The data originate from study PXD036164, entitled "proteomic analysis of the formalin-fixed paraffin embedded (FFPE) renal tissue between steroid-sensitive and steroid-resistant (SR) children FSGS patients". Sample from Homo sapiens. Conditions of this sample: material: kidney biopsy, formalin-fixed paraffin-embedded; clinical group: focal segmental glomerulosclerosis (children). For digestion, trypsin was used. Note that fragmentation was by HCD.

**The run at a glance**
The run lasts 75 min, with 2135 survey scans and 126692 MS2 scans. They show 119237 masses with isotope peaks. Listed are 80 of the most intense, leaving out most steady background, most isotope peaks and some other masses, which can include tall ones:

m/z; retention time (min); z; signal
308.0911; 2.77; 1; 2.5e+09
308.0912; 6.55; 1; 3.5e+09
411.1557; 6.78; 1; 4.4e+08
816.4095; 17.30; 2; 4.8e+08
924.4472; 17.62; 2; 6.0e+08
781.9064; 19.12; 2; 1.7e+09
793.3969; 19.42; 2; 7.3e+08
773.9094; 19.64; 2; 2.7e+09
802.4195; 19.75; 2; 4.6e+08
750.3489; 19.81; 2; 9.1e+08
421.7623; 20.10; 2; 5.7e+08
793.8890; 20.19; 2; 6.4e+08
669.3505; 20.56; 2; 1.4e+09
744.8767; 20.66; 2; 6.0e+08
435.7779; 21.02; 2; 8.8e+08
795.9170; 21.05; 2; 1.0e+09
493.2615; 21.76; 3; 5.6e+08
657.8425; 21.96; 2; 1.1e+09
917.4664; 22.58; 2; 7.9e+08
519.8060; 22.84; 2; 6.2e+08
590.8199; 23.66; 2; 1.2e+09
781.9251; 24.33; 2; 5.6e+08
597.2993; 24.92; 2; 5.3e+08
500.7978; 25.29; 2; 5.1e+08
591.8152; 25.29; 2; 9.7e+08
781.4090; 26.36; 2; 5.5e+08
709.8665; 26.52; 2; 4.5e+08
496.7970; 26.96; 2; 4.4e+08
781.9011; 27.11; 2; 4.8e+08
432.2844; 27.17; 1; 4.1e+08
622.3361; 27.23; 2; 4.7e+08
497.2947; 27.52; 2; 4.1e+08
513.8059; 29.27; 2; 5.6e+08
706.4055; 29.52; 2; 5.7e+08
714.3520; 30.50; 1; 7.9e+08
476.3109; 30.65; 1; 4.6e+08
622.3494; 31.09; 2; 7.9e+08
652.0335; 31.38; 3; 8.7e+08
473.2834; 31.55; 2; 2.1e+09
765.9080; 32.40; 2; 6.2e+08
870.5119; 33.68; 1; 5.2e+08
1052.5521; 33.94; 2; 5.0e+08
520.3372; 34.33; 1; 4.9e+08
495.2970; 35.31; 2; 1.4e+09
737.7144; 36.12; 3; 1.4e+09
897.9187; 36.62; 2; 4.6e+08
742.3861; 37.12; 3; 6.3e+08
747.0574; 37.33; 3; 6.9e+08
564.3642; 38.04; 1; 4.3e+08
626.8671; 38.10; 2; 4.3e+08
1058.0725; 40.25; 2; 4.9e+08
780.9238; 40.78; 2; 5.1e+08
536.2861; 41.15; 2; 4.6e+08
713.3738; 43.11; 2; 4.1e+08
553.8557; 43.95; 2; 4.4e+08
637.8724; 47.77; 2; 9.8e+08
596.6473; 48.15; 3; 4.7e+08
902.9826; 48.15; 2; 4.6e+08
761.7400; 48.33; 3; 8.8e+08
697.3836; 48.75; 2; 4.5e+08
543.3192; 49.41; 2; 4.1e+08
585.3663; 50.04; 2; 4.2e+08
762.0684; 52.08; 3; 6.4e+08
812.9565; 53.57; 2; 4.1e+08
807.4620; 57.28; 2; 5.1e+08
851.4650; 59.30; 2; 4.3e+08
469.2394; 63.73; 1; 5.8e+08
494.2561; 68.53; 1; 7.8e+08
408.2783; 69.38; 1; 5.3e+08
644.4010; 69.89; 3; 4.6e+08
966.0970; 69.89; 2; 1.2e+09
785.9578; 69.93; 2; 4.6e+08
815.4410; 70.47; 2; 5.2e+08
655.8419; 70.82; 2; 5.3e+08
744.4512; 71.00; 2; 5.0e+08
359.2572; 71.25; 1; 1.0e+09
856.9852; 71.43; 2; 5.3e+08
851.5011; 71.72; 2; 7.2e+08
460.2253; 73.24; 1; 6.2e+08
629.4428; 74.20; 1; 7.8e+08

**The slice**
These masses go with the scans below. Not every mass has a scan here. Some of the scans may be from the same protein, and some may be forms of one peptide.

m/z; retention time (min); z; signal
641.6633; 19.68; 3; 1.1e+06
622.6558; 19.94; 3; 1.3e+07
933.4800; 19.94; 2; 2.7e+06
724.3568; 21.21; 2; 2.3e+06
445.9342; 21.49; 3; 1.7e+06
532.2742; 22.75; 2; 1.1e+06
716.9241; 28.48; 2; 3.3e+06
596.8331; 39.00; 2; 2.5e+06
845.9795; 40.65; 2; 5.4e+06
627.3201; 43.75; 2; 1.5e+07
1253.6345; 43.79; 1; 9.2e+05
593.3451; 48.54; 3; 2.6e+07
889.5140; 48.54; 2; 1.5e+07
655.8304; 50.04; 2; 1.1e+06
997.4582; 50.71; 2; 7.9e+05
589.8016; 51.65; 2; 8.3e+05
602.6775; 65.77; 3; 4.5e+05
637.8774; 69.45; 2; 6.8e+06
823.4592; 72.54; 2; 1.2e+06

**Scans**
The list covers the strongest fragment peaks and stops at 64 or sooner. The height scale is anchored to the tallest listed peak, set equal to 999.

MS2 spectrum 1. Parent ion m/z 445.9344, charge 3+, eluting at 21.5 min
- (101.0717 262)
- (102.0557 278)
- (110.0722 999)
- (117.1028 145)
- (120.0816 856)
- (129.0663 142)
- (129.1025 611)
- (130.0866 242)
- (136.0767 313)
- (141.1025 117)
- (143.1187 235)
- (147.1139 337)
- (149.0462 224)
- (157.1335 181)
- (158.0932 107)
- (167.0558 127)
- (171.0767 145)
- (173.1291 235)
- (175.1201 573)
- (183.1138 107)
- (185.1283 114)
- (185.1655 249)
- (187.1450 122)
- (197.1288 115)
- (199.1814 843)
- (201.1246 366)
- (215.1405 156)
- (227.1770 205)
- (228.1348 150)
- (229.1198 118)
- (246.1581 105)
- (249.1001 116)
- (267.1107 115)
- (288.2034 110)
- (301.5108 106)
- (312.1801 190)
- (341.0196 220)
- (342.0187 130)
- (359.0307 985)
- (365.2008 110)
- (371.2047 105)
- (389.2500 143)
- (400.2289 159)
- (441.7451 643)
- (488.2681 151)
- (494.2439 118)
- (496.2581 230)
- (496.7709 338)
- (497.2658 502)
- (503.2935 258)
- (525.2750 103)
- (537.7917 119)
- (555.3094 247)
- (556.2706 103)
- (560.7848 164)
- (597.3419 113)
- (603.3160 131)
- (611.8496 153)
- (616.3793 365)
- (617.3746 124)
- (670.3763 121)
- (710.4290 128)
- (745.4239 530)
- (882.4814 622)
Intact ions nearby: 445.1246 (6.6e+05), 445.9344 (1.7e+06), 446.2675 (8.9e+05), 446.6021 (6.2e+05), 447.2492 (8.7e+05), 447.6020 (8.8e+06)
Assignment: LLVQHEINTLR, 0.99
From: E3 SUMO-protein ligase RanBP2 (RANBP2, P49792) (or a close relative)
Annotation: {"immonium Q": 101.07, "immonium E": 102.06, "immonium H": 110.07, "y1-NH3": 158.09, "y1": 175.12, "TL-CO internal": 187.15, "TL-H2O internal": 197.13, "a2": 199.18, "TL internal": 215.14, "b2": 227.18, "VQ internal": 228.13, "HE-H2O internal": 249.10, "HE internal": 267.11, "y2": 288.20, "y3": 389.25, "y7 2+": 441.75, "y8-H2O 2+": 496.77, "y8-NH3 2+": 497.27, "y4": 503.29, "y9 2+": 555.31, "y10 2+": 611.85, "y5": 616.38, "y6": 745.42, "y7": 882.48}

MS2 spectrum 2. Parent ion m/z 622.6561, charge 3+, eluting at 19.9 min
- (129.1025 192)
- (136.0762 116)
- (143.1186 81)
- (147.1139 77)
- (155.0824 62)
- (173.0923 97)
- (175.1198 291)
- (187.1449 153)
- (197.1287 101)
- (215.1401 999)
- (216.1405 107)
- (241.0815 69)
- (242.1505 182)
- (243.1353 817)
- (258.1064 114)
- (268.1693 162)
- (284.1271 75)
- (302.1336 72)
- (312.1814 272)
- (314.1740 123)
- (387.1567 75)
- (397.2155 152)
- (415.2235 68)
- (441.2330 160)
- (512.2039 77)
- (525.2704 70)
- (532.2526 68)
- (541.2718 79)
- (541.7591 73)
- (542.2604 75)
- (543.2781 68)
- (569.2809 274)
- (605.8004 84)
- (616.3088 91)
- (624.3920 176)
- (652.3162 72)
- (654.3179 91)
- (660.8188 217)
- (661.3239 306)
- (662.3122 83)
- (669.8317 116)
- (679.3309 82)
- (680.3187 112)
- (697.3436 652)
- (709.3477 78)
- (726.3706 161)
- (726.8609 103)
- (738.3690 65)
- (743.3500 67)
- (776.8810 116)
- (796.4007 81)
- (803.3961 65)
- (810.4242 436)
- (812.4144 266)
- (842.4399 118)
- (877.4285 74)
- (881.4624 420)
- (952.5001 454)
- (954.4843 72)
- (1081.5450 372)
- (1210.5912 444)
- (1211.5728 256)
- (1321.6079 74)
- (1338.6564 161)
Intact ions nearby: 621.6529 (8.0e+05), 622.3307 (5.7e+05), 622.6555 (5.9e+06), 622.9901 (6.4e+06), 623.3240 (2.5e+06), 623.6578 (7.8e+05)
Assignment: LEATLQEEAAIQQEHR, 0.99
From: Mitochondrial proton/calcium exchanger protein (LETM1, O95202)
Annotation: {"AT-H2O internal": 155.08, "AT internal": 173.09, "y1": 175.12, "a2": 215.14, "LQ internal": 242.15, "b2": 243.14, "y2": 312.18, "b3": 314.17, "QEE internal": 387.16, "b4-H2O": 397.22, "b4": 415.22, "y7 2+": 441.23, "y9 2+": 541.27, "y4": 569.28, "y10 2+": 605.80, "y11-H2O 2+": 660.82, "y11-NH3 2+": 661.32, "y11 2+": 669.83, "y5-H2O": 679.33, "y5-NH3": 680.32, "y5": 697.34, "y12 2+": 726.37, "y13 2+": 776.88, "y14-H2O 2+": 803.40, "y6": 810.42, "y14 2+": 812.41, "y7": 881.46, "y8": 952.50, "y9": 1081.55, "y10": 1210.59, "y11-NH3": 1321.61, "y11": 1338.66}

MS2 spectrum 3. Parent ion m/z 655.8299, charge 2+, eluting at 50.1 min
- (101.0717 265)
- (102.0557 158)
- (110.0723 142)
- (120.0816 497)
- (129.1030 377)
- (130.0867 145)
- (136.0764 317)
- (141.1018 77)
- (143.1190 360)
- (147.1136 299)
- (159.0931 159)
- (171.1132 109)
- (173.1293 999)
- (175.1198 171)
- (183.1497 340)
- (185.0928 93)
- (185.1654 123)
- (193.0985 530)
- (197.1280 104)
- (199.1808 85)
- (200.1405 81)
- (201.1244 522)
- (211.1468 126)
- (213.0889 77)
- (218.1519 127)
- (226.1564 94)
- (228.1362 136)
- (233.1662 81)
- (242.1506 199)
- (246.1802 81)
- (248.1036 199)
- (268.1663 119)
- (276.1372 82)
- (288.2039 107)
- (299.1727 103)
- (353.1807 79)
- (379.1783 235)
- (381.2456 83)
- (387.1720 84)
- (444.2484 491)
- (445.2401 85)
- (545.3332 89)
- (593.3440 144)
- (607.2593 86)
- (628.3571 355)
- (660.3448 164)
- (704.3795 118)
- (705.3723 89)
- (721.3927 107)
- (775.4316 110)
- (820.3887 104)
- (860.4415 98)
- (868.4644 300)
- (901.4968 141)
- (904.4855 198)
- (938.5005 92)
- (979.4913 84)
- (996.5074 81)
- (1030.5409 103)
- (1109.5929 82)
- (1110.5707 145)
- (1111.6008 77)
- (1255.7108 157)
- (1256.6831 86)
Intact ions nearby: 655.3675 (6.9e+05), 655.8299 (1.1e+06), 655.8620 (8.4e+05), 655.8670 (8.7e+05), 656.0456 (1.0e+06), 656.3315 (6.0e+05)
Assignment: (cam)-YWEAFLPEAK, 0.75
From: Sorting nexin-2 (SNX2, O60749) (or a close relative), if the peptide is right
Annotation: {"immonium E": 102.06, "immonium F": 120.08, "y1-H2O": 129.10, "y1-NH3": 130.09, "immonium Y": 136.08, "y1": 147.11, "immonium W": 159.09, "a1": 193.10, "y2-H2O": 200.14, "y2-NH3": 201.12, "y2": 218.15, "a2": 379.18, "WEA internal": 387.17, "y4": 444.25, "b4": 607.26, "y7": 775.43, "y8": 904.49}

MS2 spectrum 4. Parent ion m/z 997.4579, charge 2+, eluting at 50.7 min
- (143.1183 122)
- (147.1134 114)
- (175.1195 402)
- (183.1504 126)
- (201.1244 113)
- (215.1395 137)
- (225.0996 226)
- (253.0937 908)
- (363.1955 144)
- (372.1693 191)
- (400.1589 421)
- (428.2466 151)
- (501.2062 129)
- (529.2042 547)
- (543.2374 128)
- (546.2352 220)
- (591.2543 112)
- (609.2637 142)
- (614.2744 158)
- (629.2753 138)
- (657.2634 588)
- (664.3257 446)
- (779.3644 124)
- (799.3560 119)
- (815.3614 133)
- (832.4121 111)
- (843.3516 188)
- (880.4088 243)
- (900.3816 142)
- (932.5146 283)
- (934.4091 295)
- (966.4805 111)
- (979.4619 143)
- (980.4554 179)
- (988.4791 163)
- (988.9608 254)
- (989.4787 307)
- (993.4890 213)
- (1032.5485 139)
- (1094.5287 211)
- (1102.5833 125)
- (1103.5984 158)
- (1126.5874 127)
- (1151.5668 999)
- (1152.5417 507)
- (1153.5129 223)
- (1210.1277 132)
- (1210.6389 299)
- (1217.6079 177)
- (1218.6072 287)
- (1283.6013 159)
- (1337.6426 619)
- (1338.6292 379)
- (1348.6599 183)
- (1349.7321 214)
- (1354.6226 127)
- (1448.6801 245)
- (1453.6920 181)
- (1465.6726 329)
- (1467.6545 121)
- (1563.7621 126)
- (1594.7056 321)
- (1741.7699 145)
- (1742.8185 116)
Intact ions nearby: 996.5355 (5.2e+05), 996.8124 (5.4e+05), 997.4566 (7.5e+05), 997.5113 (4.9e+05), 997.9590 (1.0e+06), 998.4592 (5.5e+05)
Assignment: (fo)-SHFEQWGTLTDC(cam)VVMR, 0.90
From: Heterogeneous nuclear ribonucleoprotein A1 (HNRNPA1, P09651) (or a close relative)
Annotation: {"y1": 175.12, "TL internal": 215.14, "a2": 225.10, "b2": 253.09, "a3": 372.17, "b3": 400.16, "b8 2+": 501.21, "b4": 529.20, "FEQW internal": 591.25, "b5": 657.26, "y5": 664.33, "y6": 779.36, "b6": 843.35, "y7": 880.41, "y8": 993.49, "y9": 1094.53, "y10": 1151.57, "y11": 1337.64, "y12-NH3": 1448.68, "y12": 1465.67, "y13": 1594.71, "y14": 1741.77}

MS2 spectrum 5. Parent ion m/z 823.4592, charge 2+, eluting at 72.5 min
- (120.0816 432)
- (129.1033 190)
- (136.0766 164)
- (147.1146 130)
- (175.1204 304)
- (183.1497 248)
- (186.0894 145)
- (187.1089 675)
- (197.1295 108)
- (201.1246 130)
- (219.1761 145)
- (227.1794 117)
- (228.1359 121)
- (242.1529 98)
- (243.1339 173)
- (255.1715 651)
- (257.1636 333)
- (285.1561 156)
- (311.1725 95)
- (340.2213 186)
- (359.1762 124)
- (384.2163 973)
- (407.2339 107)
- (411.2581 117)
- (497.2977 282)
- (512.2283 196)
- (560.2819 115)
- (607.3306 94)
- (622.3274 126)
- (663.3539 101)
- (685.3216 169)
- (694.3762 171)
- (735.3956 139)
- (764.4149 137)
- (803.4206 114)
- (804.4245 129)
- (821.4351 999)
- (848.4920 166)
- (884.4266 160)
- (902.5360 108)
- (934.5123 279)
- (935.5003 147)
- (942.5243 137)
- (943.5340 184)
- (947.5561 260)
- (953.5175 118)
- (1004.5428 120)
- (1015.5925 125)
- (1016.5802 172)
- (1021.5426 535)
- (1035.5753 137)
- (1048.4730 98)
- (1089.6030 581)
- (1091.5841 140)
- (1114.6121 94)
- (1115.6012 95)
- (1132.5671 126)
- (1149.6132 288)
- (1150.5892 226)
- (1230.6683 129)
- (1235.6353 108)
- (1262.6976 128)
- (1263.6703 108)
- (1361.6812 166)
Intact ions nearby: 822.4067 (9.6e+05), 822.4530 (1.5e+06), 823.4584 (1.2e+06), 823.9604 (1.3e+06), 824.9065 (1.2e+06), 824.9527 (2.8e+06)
Assignment: (fo)-LLELQSIGTNNFLR, 0.85
From: Mitochondrial proton/calcium exchanger protein (LETM1, O95202)
Annotation: {"immonium F": 120.08, "y1": 175.12, "SI internal": 201.12, "a2": 227.18, "LQ internal": 242.15, "LE internal": 243.13, "b2": 255.17, "b3": 384.22, "b4": 497.30, "y5": 663.35, "b6-H2O": 694.38, "y6": 764.41, "y7-H2O": 803.42, "y7": 821.44, "y8": 934.51, "y9-NH3": 1004.54, "y9": 1021.54, "y10-NH3": 1132.57, "y10": 1149.61, "y11": 1262.70}

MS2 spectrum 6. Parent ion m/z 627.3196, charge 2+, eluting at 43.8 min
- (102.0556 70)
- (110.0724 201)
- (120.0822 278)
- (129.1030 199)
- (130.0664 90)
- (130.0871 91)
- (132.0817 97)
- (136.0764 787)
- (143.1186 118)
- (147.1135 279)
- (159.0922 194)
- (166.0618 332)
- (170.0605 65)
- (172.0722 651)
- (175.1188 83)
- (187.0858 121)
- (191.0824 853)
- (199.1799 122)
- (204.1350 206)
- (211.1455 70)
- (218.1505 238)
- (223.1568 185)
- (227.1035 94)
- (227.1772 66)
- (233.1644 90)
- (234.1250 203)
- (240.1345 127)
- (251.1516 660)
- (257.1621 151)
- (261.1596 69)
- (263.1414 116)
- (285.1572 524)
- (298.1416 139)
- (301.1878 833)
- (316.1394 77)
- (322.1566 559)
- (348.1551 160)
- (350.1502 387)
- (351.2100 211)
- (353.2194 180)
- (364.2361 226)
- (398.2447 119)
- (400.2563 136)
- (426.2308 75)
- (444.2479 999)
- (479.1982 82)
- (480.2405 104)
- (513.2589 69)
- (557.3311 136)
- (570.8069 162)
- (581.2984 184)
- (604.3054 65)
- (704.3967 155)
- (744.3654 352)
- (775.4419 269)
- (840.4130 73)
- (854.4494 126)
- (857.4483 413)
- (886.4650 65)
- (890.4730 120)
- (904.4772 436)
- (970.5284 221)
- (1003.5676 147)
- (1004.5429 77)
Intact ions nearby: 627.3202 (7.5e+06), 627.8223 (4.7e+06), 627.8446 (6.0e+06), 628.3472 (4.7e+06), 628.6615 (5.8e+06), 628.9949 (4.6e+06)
Assignment: YWEAFLPEAK, 0.99
From: Sorting nexin-2 (SNX2, O60749) (or a close relative)
Annotation: {"immonium E": 102.06, "immonium F": 120.08, "y1-H2O": 129.10, "y1-NH3": 130.09, "immonium Y": 136.08, "y1": 147.11, "immonium W": 159.09, "y2": 218.15, "PEA internal": 298.14, "a2": 322.16, "EAF internal": 348.16, "b2": 350.15, "y4-H2O": 426.23, "y4": 444.25, "b3": 479.20, "y5": 557.33, "y6": 704.40, "y7": 775.44, "y8-H2O": 886.47, "y8": 904.48}
Probable second peptide in the scan: IHLFDIDVPGK, charge 2, m/z 627.35; its peaks: y2 204.14, b2 251.15, y3 301.19, b3 364.24, y4 400.26, b7 854.45

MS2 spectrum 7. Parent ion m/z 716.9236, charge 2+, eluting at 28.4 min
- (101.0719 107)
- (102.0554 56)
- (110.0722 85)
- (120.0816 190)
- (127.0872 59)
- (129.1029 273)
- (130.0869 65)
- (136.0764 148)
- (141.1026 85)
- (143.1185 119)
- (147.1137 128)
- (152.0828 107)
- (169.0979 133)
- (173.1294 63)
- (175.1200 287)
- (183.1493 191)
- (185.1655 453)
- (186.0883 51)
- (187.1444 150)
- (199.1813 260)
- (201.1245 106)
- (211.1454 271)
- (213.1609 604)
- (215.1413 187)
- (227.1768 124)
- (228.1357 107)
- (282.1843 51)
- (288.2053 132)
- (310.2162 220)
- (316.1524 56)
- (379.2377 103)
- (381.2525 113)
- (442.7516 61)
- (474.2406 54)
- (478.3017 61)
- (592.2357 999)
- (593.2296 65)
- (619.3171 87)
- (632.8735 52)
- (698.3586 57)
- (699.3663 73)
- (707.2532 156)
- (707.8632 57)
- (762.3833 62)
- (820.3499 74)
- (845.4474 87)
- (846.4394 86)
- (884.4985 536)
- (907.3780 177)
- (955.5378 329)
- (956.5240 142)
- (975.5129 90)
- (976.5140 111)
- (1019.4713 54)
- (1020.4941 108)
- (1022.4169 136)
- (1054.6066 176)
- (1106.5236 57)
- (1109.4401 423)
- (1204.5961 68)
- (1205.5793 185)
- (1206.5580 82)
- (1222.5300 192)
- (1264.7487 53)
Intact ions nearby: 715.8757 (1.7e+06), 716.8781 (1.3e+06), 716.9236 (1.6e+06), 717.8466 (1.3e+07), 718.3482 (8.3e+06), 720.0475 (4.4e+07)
Assignment: PAPLVAPGNQVTLR, 0.85
From: Procollagen C-endopeptidase enhancer 1 (PCOLCE, Q15113)
Annotation: {"immonium Q": 101.07, "a2": 141.10, "b2": 169.10, "y1": 175.12, "y2": 288.21, "b4": 379.24, "y8 2+": 442.75, "b5": 478.30, "y12 2+": 632.87, "y8": 884.50, "y9": 955.54, "y10": 1054.61, "y12": 1264.75}

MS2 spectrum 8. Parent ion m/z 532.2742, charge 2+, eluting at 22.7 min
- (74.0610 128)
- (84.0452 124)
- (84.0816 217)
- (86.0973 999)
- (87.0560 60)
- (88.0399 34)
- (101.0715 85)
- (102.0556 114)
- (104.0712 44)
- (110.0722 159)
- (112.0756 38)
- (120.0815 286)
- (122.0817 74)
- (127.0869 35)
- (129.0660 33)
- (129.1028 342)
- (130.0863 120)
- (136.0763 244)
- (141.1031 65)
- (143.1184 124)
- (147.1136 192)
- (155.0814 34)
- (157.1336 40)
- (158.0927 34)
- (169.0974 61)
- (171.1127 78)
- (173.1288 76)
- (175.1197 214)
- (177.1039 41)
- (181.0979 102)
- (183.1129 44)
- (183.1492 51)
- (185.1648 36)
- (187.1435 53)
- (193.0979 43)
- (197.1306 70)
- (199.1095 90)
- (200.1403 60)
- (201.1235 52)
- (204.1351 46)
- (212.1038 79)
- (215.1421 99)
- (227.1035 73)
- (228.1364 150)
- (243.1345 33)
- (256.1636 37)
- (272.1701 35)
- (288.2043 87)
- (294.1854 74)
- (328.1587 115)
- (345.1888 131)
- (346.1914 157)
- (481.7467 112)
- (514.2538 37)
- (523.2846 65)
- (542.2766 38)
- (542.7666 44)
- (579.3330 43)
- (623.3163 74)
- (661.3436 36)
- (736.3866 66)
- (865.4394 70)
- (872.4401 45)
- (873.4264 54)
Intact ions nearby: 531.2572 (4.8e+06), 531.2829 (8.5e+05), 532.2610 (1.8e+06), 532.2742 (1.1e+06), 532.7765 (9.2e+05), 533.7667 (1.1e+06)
Assignment: TPELAEEFK, 0.85
From: E3 SUMO-protein ligase RanBP2 (RANBP2, P49792) (or a close relative)
Annotation: {"a1": 74.06, "immonium E-H2O": 84.05, "immonium K-NH3": 84.08, "immonium L/I": 86.10, "immonium E": 102.06, "immonium F": 120.08, "y1-H2O": 129.10, "y1-NH3": 130.09, "y1": 147.11, "a2": 171.11, "b2-H2O": 181.10, "b2": 199.11, "y2": 294.19, "b3": 328.16, "y8 2+": 481.75, "y5": 623.32, "y6": 736.39, "y7": 865.44}

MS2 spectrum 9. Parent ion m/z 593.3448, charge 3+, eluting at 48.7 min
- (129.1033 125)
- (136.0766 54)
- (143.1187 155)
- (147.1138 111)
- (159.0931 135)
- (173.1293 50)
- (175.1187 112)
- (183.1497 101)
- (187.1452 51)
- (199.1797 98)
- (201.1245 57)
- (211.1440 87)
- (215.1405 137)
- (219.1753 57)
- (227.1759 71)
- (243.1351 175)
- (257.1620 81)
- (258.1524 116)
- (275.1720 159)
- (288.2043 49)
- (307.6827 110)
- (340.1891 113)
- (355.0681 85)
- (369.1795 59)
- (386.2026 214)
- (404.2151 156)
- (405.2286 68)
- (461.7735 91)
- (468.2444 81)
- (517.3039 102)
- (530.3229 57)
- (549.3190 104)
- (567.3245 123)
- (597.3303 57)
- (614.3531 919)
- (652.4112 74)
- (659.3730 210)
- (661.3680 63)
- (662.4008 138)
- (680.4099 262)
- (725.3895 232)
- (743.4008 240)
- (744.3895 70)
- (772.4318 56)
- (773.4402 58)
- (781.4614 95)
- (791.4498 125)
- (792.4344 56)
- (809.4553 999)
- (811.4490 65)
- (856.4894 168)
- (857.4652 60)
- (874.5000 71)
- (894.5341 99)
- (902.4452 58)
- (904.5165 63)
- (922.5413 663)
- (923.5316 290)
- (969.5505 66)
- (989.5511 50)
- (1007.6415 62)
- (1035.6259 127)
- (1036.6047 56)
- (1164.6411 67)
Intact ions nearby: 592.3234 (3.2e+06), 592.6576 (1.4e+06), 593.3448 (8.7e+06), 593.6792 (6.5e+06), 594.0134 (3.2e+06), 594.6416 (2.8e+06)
Assignment: EIRPALELLEPIEQK, 0.99
From: Rab GDP dissociation inhibitor beta (GDI2, P50395)
Annotation: {"y1-H2O": 129.10, "y1": 147.11, "PI-CO internal": 183.15, "LL-CO internal": 199.18, "PI internal": 211.14, "a2": 215.14, "LL internal": 227.18, "b2": 243.14, "y2-H2O": 257.16, "y2": 275.17, "y5 2+": 307.68, "LEP internal": 340.19, "y3-H2O": 386.20, "y3": 404.22, "b7 2+": 405.23, "b8 2+": 461.77, "PIEQ internal": 468.24, "y4": 517.30, "b5-H2O": 549.32, "b5": 567.32, "y5-NH3": 597.33, "y5": 614.35, "b6-H2O": 662.40, "b6": 680.41, "y6-H2O": 725.39, "y6": 743.40, "a7": 781.46, "b7-H2O": 791.45, "b7-NH3": 792.43, "b7": 809.46, "y7": 856.49, "b8-H2O": 904.52, "b8": 922.54, "y8": 969.55, "b9": 1035.63}

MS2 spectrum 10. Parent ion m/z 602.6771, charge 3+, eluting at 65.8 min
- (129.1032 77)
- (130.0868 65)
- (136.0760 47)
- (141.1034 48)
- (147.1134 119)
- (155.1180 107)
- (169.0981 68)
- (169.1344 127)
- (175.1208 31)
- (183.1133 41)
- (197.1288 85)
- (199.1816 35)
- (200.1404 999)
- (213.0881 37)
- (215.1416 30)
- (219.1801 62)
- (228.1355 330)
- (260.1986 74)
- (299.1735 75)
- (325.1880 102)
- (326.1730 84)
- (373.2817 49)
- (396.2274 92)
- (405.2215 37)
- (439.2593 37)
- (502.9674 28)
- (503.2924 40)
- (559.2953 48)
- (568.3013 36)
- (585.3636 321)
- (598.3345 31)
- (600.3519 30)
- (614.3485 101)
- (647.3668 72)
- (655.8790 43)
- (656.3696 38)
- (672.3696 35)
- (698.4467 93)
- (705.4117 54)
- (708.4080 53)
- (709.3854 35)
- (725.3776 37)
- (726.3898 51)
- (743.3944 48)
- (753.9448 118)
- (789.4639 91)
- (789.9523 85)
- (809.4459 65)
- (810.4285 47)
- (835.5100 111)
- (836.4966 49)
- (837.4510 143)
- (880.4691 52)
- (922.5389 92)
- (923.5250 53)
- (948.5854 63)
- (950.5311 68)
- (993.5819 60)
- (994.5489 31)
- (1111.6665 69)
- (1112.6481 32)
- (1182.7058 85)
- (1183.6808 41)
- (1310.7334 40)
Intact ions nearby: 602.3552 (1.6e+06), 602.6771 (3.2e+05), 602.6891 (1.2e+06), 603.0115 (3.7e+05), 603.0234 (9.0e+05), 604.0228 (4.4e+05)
Assignment: (fo)-EIRPALELLEPIEQK, 0.35
From: Rab GDP dissociation inhibitor beta (GDI2, P50395), if the peptide is right
Annotation: {"y1-H2O": 129.10, "y1-NH3": 130.09, "y1": 147.11, "y5": 614.35, "b6": 708.41, "y6-H2O": 725.38, "y6": 743.39, "b7": 837.45, "a8": 922.54, "b8": 950.53}

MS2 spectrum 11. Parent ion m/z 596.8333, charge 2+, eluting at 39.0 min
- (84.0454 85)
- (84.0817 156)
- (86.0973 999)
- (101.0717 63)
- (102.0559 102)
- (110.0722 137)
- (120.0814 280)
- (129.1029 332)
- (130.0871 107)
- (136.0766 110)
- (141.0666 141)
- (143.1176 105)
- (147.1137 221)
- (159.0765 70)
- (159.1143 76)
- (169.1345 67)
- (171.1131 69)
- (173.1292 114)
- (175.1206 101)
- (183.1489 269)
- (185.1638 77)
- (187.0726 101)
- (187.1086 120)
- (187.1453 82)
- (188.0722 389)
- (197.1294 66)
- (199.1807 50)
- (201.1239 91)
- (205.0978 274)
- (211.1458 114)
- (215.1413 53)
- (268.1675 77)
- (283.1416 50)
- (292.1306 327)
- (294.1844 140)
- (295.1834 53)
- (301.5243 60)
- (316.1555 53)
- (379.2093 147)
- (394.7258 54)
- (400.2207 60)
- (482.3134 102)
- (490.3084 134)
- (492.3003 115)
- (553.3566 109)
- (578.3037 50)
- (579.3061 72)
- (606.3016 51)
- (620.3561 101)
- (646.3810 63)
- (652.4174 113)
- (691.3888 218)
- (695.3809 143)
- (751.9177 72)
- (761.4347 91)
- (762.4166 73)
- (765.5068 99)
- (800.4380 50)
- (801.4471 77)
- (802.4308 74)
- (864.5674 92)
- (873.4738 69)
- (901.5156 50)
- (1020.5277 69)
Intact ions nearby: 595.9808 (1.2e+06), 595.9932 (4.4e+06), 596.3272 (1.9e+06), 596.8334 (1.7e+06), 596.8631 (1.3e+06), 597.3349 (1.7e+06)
Assignment: LQHIQAPLSW, 0.99
From: Thiol S-methyltransferase TMT1A (TMT1A, Q9H8H3)
Annotation: {"immonium Q-NH3": 84.05, "immonium L/I": 86.10, "immonium Q": 101.07, "immonium H": 110.07, "y1": 205.10, "y2": 292.13, "b3": 379.21, "b7 2+": 394.73, "b4": 492.30, "b5": 620.36, "b6": 691.39, "b8": 901.52}

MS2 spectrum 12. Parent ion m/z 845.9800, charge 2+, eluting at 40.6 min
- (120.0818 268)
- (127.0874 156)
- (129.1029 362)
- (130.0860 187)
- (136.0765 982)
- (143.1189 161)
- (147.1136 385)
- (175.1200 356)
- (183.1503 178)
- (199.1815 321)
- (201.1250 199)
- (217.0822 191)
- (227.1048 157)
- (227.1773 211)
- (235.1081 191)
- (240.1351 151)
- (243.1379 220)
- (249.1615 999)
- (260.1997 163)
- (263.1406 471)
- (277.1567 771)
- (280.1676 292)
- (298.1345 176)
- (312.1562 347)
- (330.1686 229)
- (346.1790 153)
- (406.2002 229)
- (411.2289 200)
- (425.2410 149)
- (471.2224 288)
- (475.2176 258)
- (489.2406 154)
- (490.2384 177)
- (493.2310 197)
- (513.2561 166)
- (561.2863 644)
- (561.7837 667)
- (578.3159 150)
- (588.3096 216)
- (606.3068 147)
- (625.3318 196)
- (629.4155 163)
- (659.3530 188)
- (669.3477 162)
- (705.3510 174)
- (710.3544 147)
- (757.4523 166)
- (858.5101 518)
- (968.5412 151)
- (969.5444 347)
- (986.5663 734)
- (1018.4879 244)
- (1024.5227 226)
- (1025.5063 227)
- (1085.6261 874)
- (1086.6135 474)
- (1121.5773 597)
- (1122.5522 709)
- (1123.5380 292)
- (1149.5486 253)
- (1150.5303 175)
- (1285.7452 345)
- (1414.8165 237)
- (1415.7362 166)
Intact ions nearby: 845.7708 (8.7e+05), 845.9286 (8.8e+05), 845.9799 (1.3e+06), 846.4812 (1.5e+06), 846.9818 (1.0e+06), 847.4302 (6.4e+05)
Assignment: YLESLVQTQQQLIK, 0.99
From: Sorting nexin-2 (SNX2, O60749)
Annotation: {"y1-H2O": 129.10, "y1-NH3": 130.09, "immonium Y": 136.08, "y1": 147.11, "LI-CO internal": 199.18, "SL internal": 201.13, "ES internal": 217.08, "LI internal": 227.18, "a2": 249.16, "y2": 260.20, "b2": 277.16, "LES-H2O internal": 312.16, "LES internal": 330.17, "b3": 406.20, "b4-H2O": 475.22, "b4": 493.23, "b5-H2O": 588.31, "b5": 606.31, "y6": 757.45, "y7": 858.51, "y8-H2O": 968.54, "y8-NH3": 969.54, "y8": 986.57, "y9": 1085.63, "y11": 1285.75, "y12": 1414.82}

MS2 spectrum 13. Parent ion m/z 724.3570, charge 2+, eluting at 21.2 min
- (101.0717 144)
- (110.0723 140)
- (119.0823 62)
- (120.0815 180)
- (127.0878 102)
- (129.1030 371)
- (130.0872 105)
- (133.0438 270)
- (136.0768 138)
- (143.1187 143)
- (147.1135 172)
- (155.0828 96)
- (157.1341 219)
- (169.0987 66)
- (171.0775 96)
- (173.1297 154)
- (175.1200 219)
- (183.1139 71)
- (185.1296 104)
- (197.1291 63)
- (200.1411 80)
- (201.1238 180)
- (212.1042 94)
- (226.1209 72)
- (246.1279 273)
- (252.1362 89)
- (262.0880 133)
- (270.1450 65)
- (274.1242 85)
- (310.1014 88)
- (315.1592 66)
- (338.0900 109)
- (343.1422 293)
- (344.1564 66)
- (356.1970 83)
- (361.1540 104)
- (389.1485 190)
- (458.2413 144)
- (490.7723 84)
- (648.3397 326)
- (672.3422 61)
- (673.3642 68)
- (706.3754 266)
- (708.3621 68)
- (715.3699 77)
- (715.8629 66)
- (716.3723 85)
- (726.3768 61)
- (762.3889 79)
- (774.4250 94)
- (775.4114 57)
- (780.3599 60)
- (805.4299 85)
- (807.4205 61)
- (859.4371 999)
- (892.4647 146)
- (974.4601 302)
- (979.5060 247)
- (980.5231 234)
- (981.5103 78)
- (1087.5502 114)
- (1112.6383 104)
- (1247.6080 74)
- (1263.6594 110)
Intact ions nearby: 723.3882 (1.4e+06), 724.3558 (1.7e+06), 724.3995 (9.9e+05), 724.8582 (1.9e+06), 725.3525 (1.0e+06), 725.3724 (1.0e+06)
Assignment: VTC(cam)IDPNPNFE(me)K, 0.85
From: Thiol S-methyltransferase TMT1A (TMT1A, Q9H8H3)
Annotation: {"immonium F": 120.08, "y1-H2O": 129.10, "y1-NH3": 130.09, "immonium C(cam)": 133.04, "y1": 147.11, "a2": 173.13, "b2-H2O": 183.11, "b2": 201.12, "b3-H2O": 343.14, "b3": 361.15, "C(cam)ID internal": 389.15, "y5": 648.34, "y6": 762.39, "y7": 859.44, "y8": 974.46, "y9": 1087.55}

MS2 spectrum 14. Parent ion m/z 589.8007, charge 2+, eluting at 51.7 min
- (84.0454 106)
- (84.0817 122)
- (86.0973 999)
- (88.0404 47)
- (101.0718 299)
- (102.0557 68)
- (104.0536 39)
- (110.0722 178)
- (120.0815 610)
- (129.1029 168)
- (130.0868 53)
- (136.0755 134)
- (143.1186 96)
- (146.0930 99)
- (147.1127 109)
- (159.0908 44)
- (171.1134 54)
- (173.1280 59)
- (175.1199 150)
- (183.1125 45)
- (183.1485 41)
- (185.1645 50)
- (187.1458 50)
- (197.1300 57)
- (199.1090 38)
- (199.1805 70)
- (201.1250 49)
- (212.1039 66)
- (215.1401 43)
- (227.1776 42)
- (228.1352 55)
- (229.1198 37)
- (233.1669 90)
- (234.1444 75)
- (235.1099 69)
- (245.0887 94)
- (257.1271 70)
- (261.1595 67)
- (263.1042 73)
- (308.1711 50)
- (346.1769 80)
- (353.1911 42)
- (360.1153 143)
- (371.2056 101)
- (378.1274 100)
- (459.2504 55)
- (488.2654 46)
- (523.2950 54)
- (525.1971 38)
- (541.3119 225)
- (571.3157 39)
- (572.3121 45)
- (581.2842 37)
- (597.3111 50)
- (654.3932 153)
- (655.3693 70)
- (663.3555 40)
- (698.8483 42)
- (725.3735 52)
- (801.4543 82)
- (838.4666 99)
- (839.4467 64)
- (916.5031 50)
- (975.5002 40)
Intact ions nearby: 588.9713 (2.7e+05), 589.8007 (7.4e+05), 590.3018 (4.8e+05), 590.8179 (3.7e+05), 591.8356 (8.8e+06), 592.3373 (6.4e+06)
Assignment: (fo)-FSDFLGLHSK, 0.85
From: Sorting nexin-2 (SNX2, O60749)
Annotation: {"immonium K-NH3": 84.08, "immonium L/I": 86.10, "immonium D": 88.04, "immonium H": 110.07, "immonium F": 120.08, "y1-H2O": 129.10, "y1-NH3": 130.09, "LG-CO internal": 143.12, "y1": 147.11, "LG internal": 171.11, "FL-CO internal": 233.17, "y2": 234.14, "a2": 235.11, "b2-H2O": 245.09, "FL internal": 261.16, "b2": 263.10, "GLH internal": 308.17, "y3-H2O": 353.19, "b3-H2O": 360.12, "y3": 371.21, "b3": 378.13, "y5-H2O": 523.30, "b4": 525.20, "y5": 541.31, "prec-NH3 2+": 581.28, "y6": 654.39, "y7": 801.45, "y8": 916.50}

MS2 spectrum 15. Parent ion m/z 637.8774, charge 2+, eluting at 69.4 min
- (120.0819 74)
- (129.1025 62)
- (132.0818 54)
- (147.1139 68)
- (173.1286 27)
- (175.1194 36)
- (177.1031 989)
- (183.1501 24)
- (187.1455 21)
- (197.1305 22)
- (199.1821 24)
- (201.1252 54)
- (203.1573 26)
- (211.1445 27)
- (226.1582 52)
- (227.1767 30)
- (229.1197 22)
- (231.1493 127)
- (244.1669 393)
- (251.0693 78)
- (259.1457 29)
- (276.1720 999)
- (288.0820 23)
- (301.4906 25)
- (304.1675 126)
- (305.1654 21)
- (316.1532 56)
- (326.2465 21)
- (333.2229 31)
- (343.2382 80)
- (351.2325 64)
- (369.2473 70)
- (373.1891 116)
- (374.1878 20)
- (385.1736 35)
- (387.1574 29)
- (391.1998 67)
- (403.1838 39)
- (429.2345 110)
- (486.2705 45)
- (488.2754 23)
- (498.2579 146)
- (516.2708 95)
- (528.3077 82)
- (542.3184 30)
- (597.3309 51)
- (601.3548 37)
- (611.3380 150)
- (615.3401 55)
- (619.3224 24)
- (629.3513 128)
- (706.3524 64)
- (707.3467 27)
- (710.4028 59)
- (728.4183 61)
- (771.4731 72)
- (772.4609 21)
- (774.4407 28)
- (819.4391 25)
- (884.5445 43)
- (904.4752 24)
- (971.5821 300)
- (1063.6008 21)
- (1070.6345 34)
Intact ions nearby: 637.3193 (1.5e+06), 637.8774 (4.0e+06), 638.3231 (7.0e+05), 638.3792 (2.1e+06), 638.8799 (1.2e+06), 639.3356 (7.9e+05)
Assignment: (cam)-FVSISDLLVPK, 0.90
From: Rab GDP dissociation inhibitor beta (GDI2, P50395)
Annotation: {"immonium F": 120.08, "y1-H2O": 129.10, "y1": 147.11, "SI-CO internal": 173.13, "a1": 177.10, "VP internal": 197.13, "LL-CO internal": 199.18, "SI internal": 201.13, "y2-H2O": 226.16, "LL internal": 227.18, "DL internal": 229.12, "y2": 244.17, "a2": 276.17, "b2": 304.17, "ISD internal": 316.15, "LLV internal": 326.25, "y3": 343.24, "b3-H2O": 373.19, "b3": 391.20, "SISD internal": 403.18, "ISDL internal": 429.23, "b4-H2O": 486.27, "prec-NH3 2+": 629.35, "b6": 706.35, "y7": 771.47, "b7": 819.44, "y8": 884.54, "y9": 971.58, "y10": 1070.63}

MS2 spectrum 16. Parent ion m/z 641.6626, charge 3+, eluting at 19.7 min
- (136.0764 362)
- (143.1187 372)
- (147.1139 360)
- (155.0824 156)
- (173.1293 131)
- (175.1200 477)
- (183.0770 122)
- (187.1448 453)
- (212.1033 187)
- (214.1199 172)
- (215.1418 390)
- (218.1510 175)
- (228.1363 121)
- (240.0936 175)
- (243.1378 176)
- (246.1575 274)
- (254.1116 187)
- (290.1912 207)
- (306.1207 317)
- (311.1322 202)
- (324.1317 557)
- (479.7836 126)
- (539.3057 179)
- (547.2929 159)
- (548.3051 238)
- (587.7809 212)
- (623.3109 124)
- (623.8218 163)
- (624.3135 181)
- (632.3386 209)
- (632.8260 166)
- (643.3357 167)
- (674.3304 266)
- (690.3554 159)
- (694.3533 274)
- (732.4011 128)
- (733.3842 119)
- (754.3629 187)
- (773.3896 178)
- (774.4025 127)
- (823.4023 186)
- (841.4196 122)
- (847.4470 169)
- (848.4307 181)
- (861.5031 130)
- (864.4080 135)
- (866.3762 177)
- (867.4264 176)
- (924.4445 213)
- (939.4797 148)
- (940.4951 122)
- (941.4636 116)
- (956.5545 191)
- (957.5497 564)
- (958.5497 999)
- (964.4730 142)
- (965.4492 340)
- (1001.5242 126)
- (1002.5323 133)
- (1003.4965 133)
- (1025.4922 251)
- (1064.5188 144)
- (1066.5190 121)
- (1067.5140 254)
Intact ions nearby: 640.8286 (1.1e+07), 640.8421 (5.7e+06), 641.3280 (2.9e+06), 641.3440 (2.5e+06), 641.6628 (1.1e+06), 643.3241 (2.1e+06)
Assignment: unknown

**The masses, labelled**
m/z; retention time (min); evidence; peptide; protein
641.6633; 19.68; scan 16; unknown; -
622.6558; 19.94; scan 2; LEATLQEEAAIQQEHR; LETM1
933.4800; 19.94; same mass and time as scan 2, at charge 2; LEATLQEEAAIQQEHR; LETM1
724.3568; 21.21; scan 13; VTC(cam)IDPNPNFE(me)K; TMT1A
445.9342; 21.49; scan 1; LLVQHEINTLR; RANBP2 (or a close relative)
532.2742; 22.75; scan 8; TPELAEEFK; RANBP2 (or a close relative)
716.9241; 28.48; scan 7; PAPLVAPGNQVTLR; PCOLCE
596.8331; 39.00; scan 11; LQHIQAPLSW; TMT1A
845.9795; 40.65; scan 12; YLESLVQTQQQLIK; SNX2
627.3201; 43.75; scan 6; YWEAFLPEAK; SNX2 (or a close relative)
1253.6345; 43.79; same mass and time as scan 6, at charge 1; YWEAFLPEAK; SNX2 (or a close relative)
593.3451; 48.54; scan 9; EIRPALELLEPIEQK; GDI2
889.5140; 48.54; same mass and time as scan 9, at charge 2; EIRPALELLEPIEQK; GDI2
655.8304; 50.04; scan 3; (cam)-YWEAFLPEAK (uncertain); SNX2 (or a close relative), if the peptide is right
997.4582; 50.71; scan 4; (fo)-SHFEQWGTLTDC(cam)VVMR; HNRNPA1 (or a close relative)
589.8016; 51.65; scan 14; (fo)-FSDFLGLHSK; SNX2
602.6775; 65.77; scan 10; (fo)-EIRPALELLEPIEQK (only a guess); GDI2, if the peptide is right
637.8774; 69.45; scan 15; (cam)-FVSISDLLVPK; GDI2
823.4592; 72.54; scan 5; (fo)-LLELQSIGTNNFLR; LETM1

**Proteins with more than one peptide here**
- Scans 1 and 8: 2 peptides of E3 SUMO-protein ligase RanBP2 (RANBP2, P49792). These scans cover residues 553-563 and 2128-2136 of its 3224 residues. Each could also come from a close relative.
- Scans 2 and 5: 2 peptides of Mitochondrial proton/calcium exchanger protein (LETM1, O95202). These scans cover residues 332-345 and 466-481 of its 739 residues.
- Scans 6, 12 and 14: 3 peptides of Sorting nexin-2 (SNX2, O60749). These scans cover residues 184-193 and 493-516 of its 519 residues. 1 of the peptides could also come from a close relative. Scan 3 may belong here too.
- Scans 9 and 15: 2 peptides of Rab GDP dissociation inhibitor beta (GDI2, P50395). These scans cover residues 365-390 of its 445 residues. Scan 10 may belong here too.
- Scans 11 and 13: 2 peptides of Thiol S-methyltransferase TMT1A (TMT1A, Q9H8H3). These scans cover residues 94-105 and 222-231 of its 244 residues.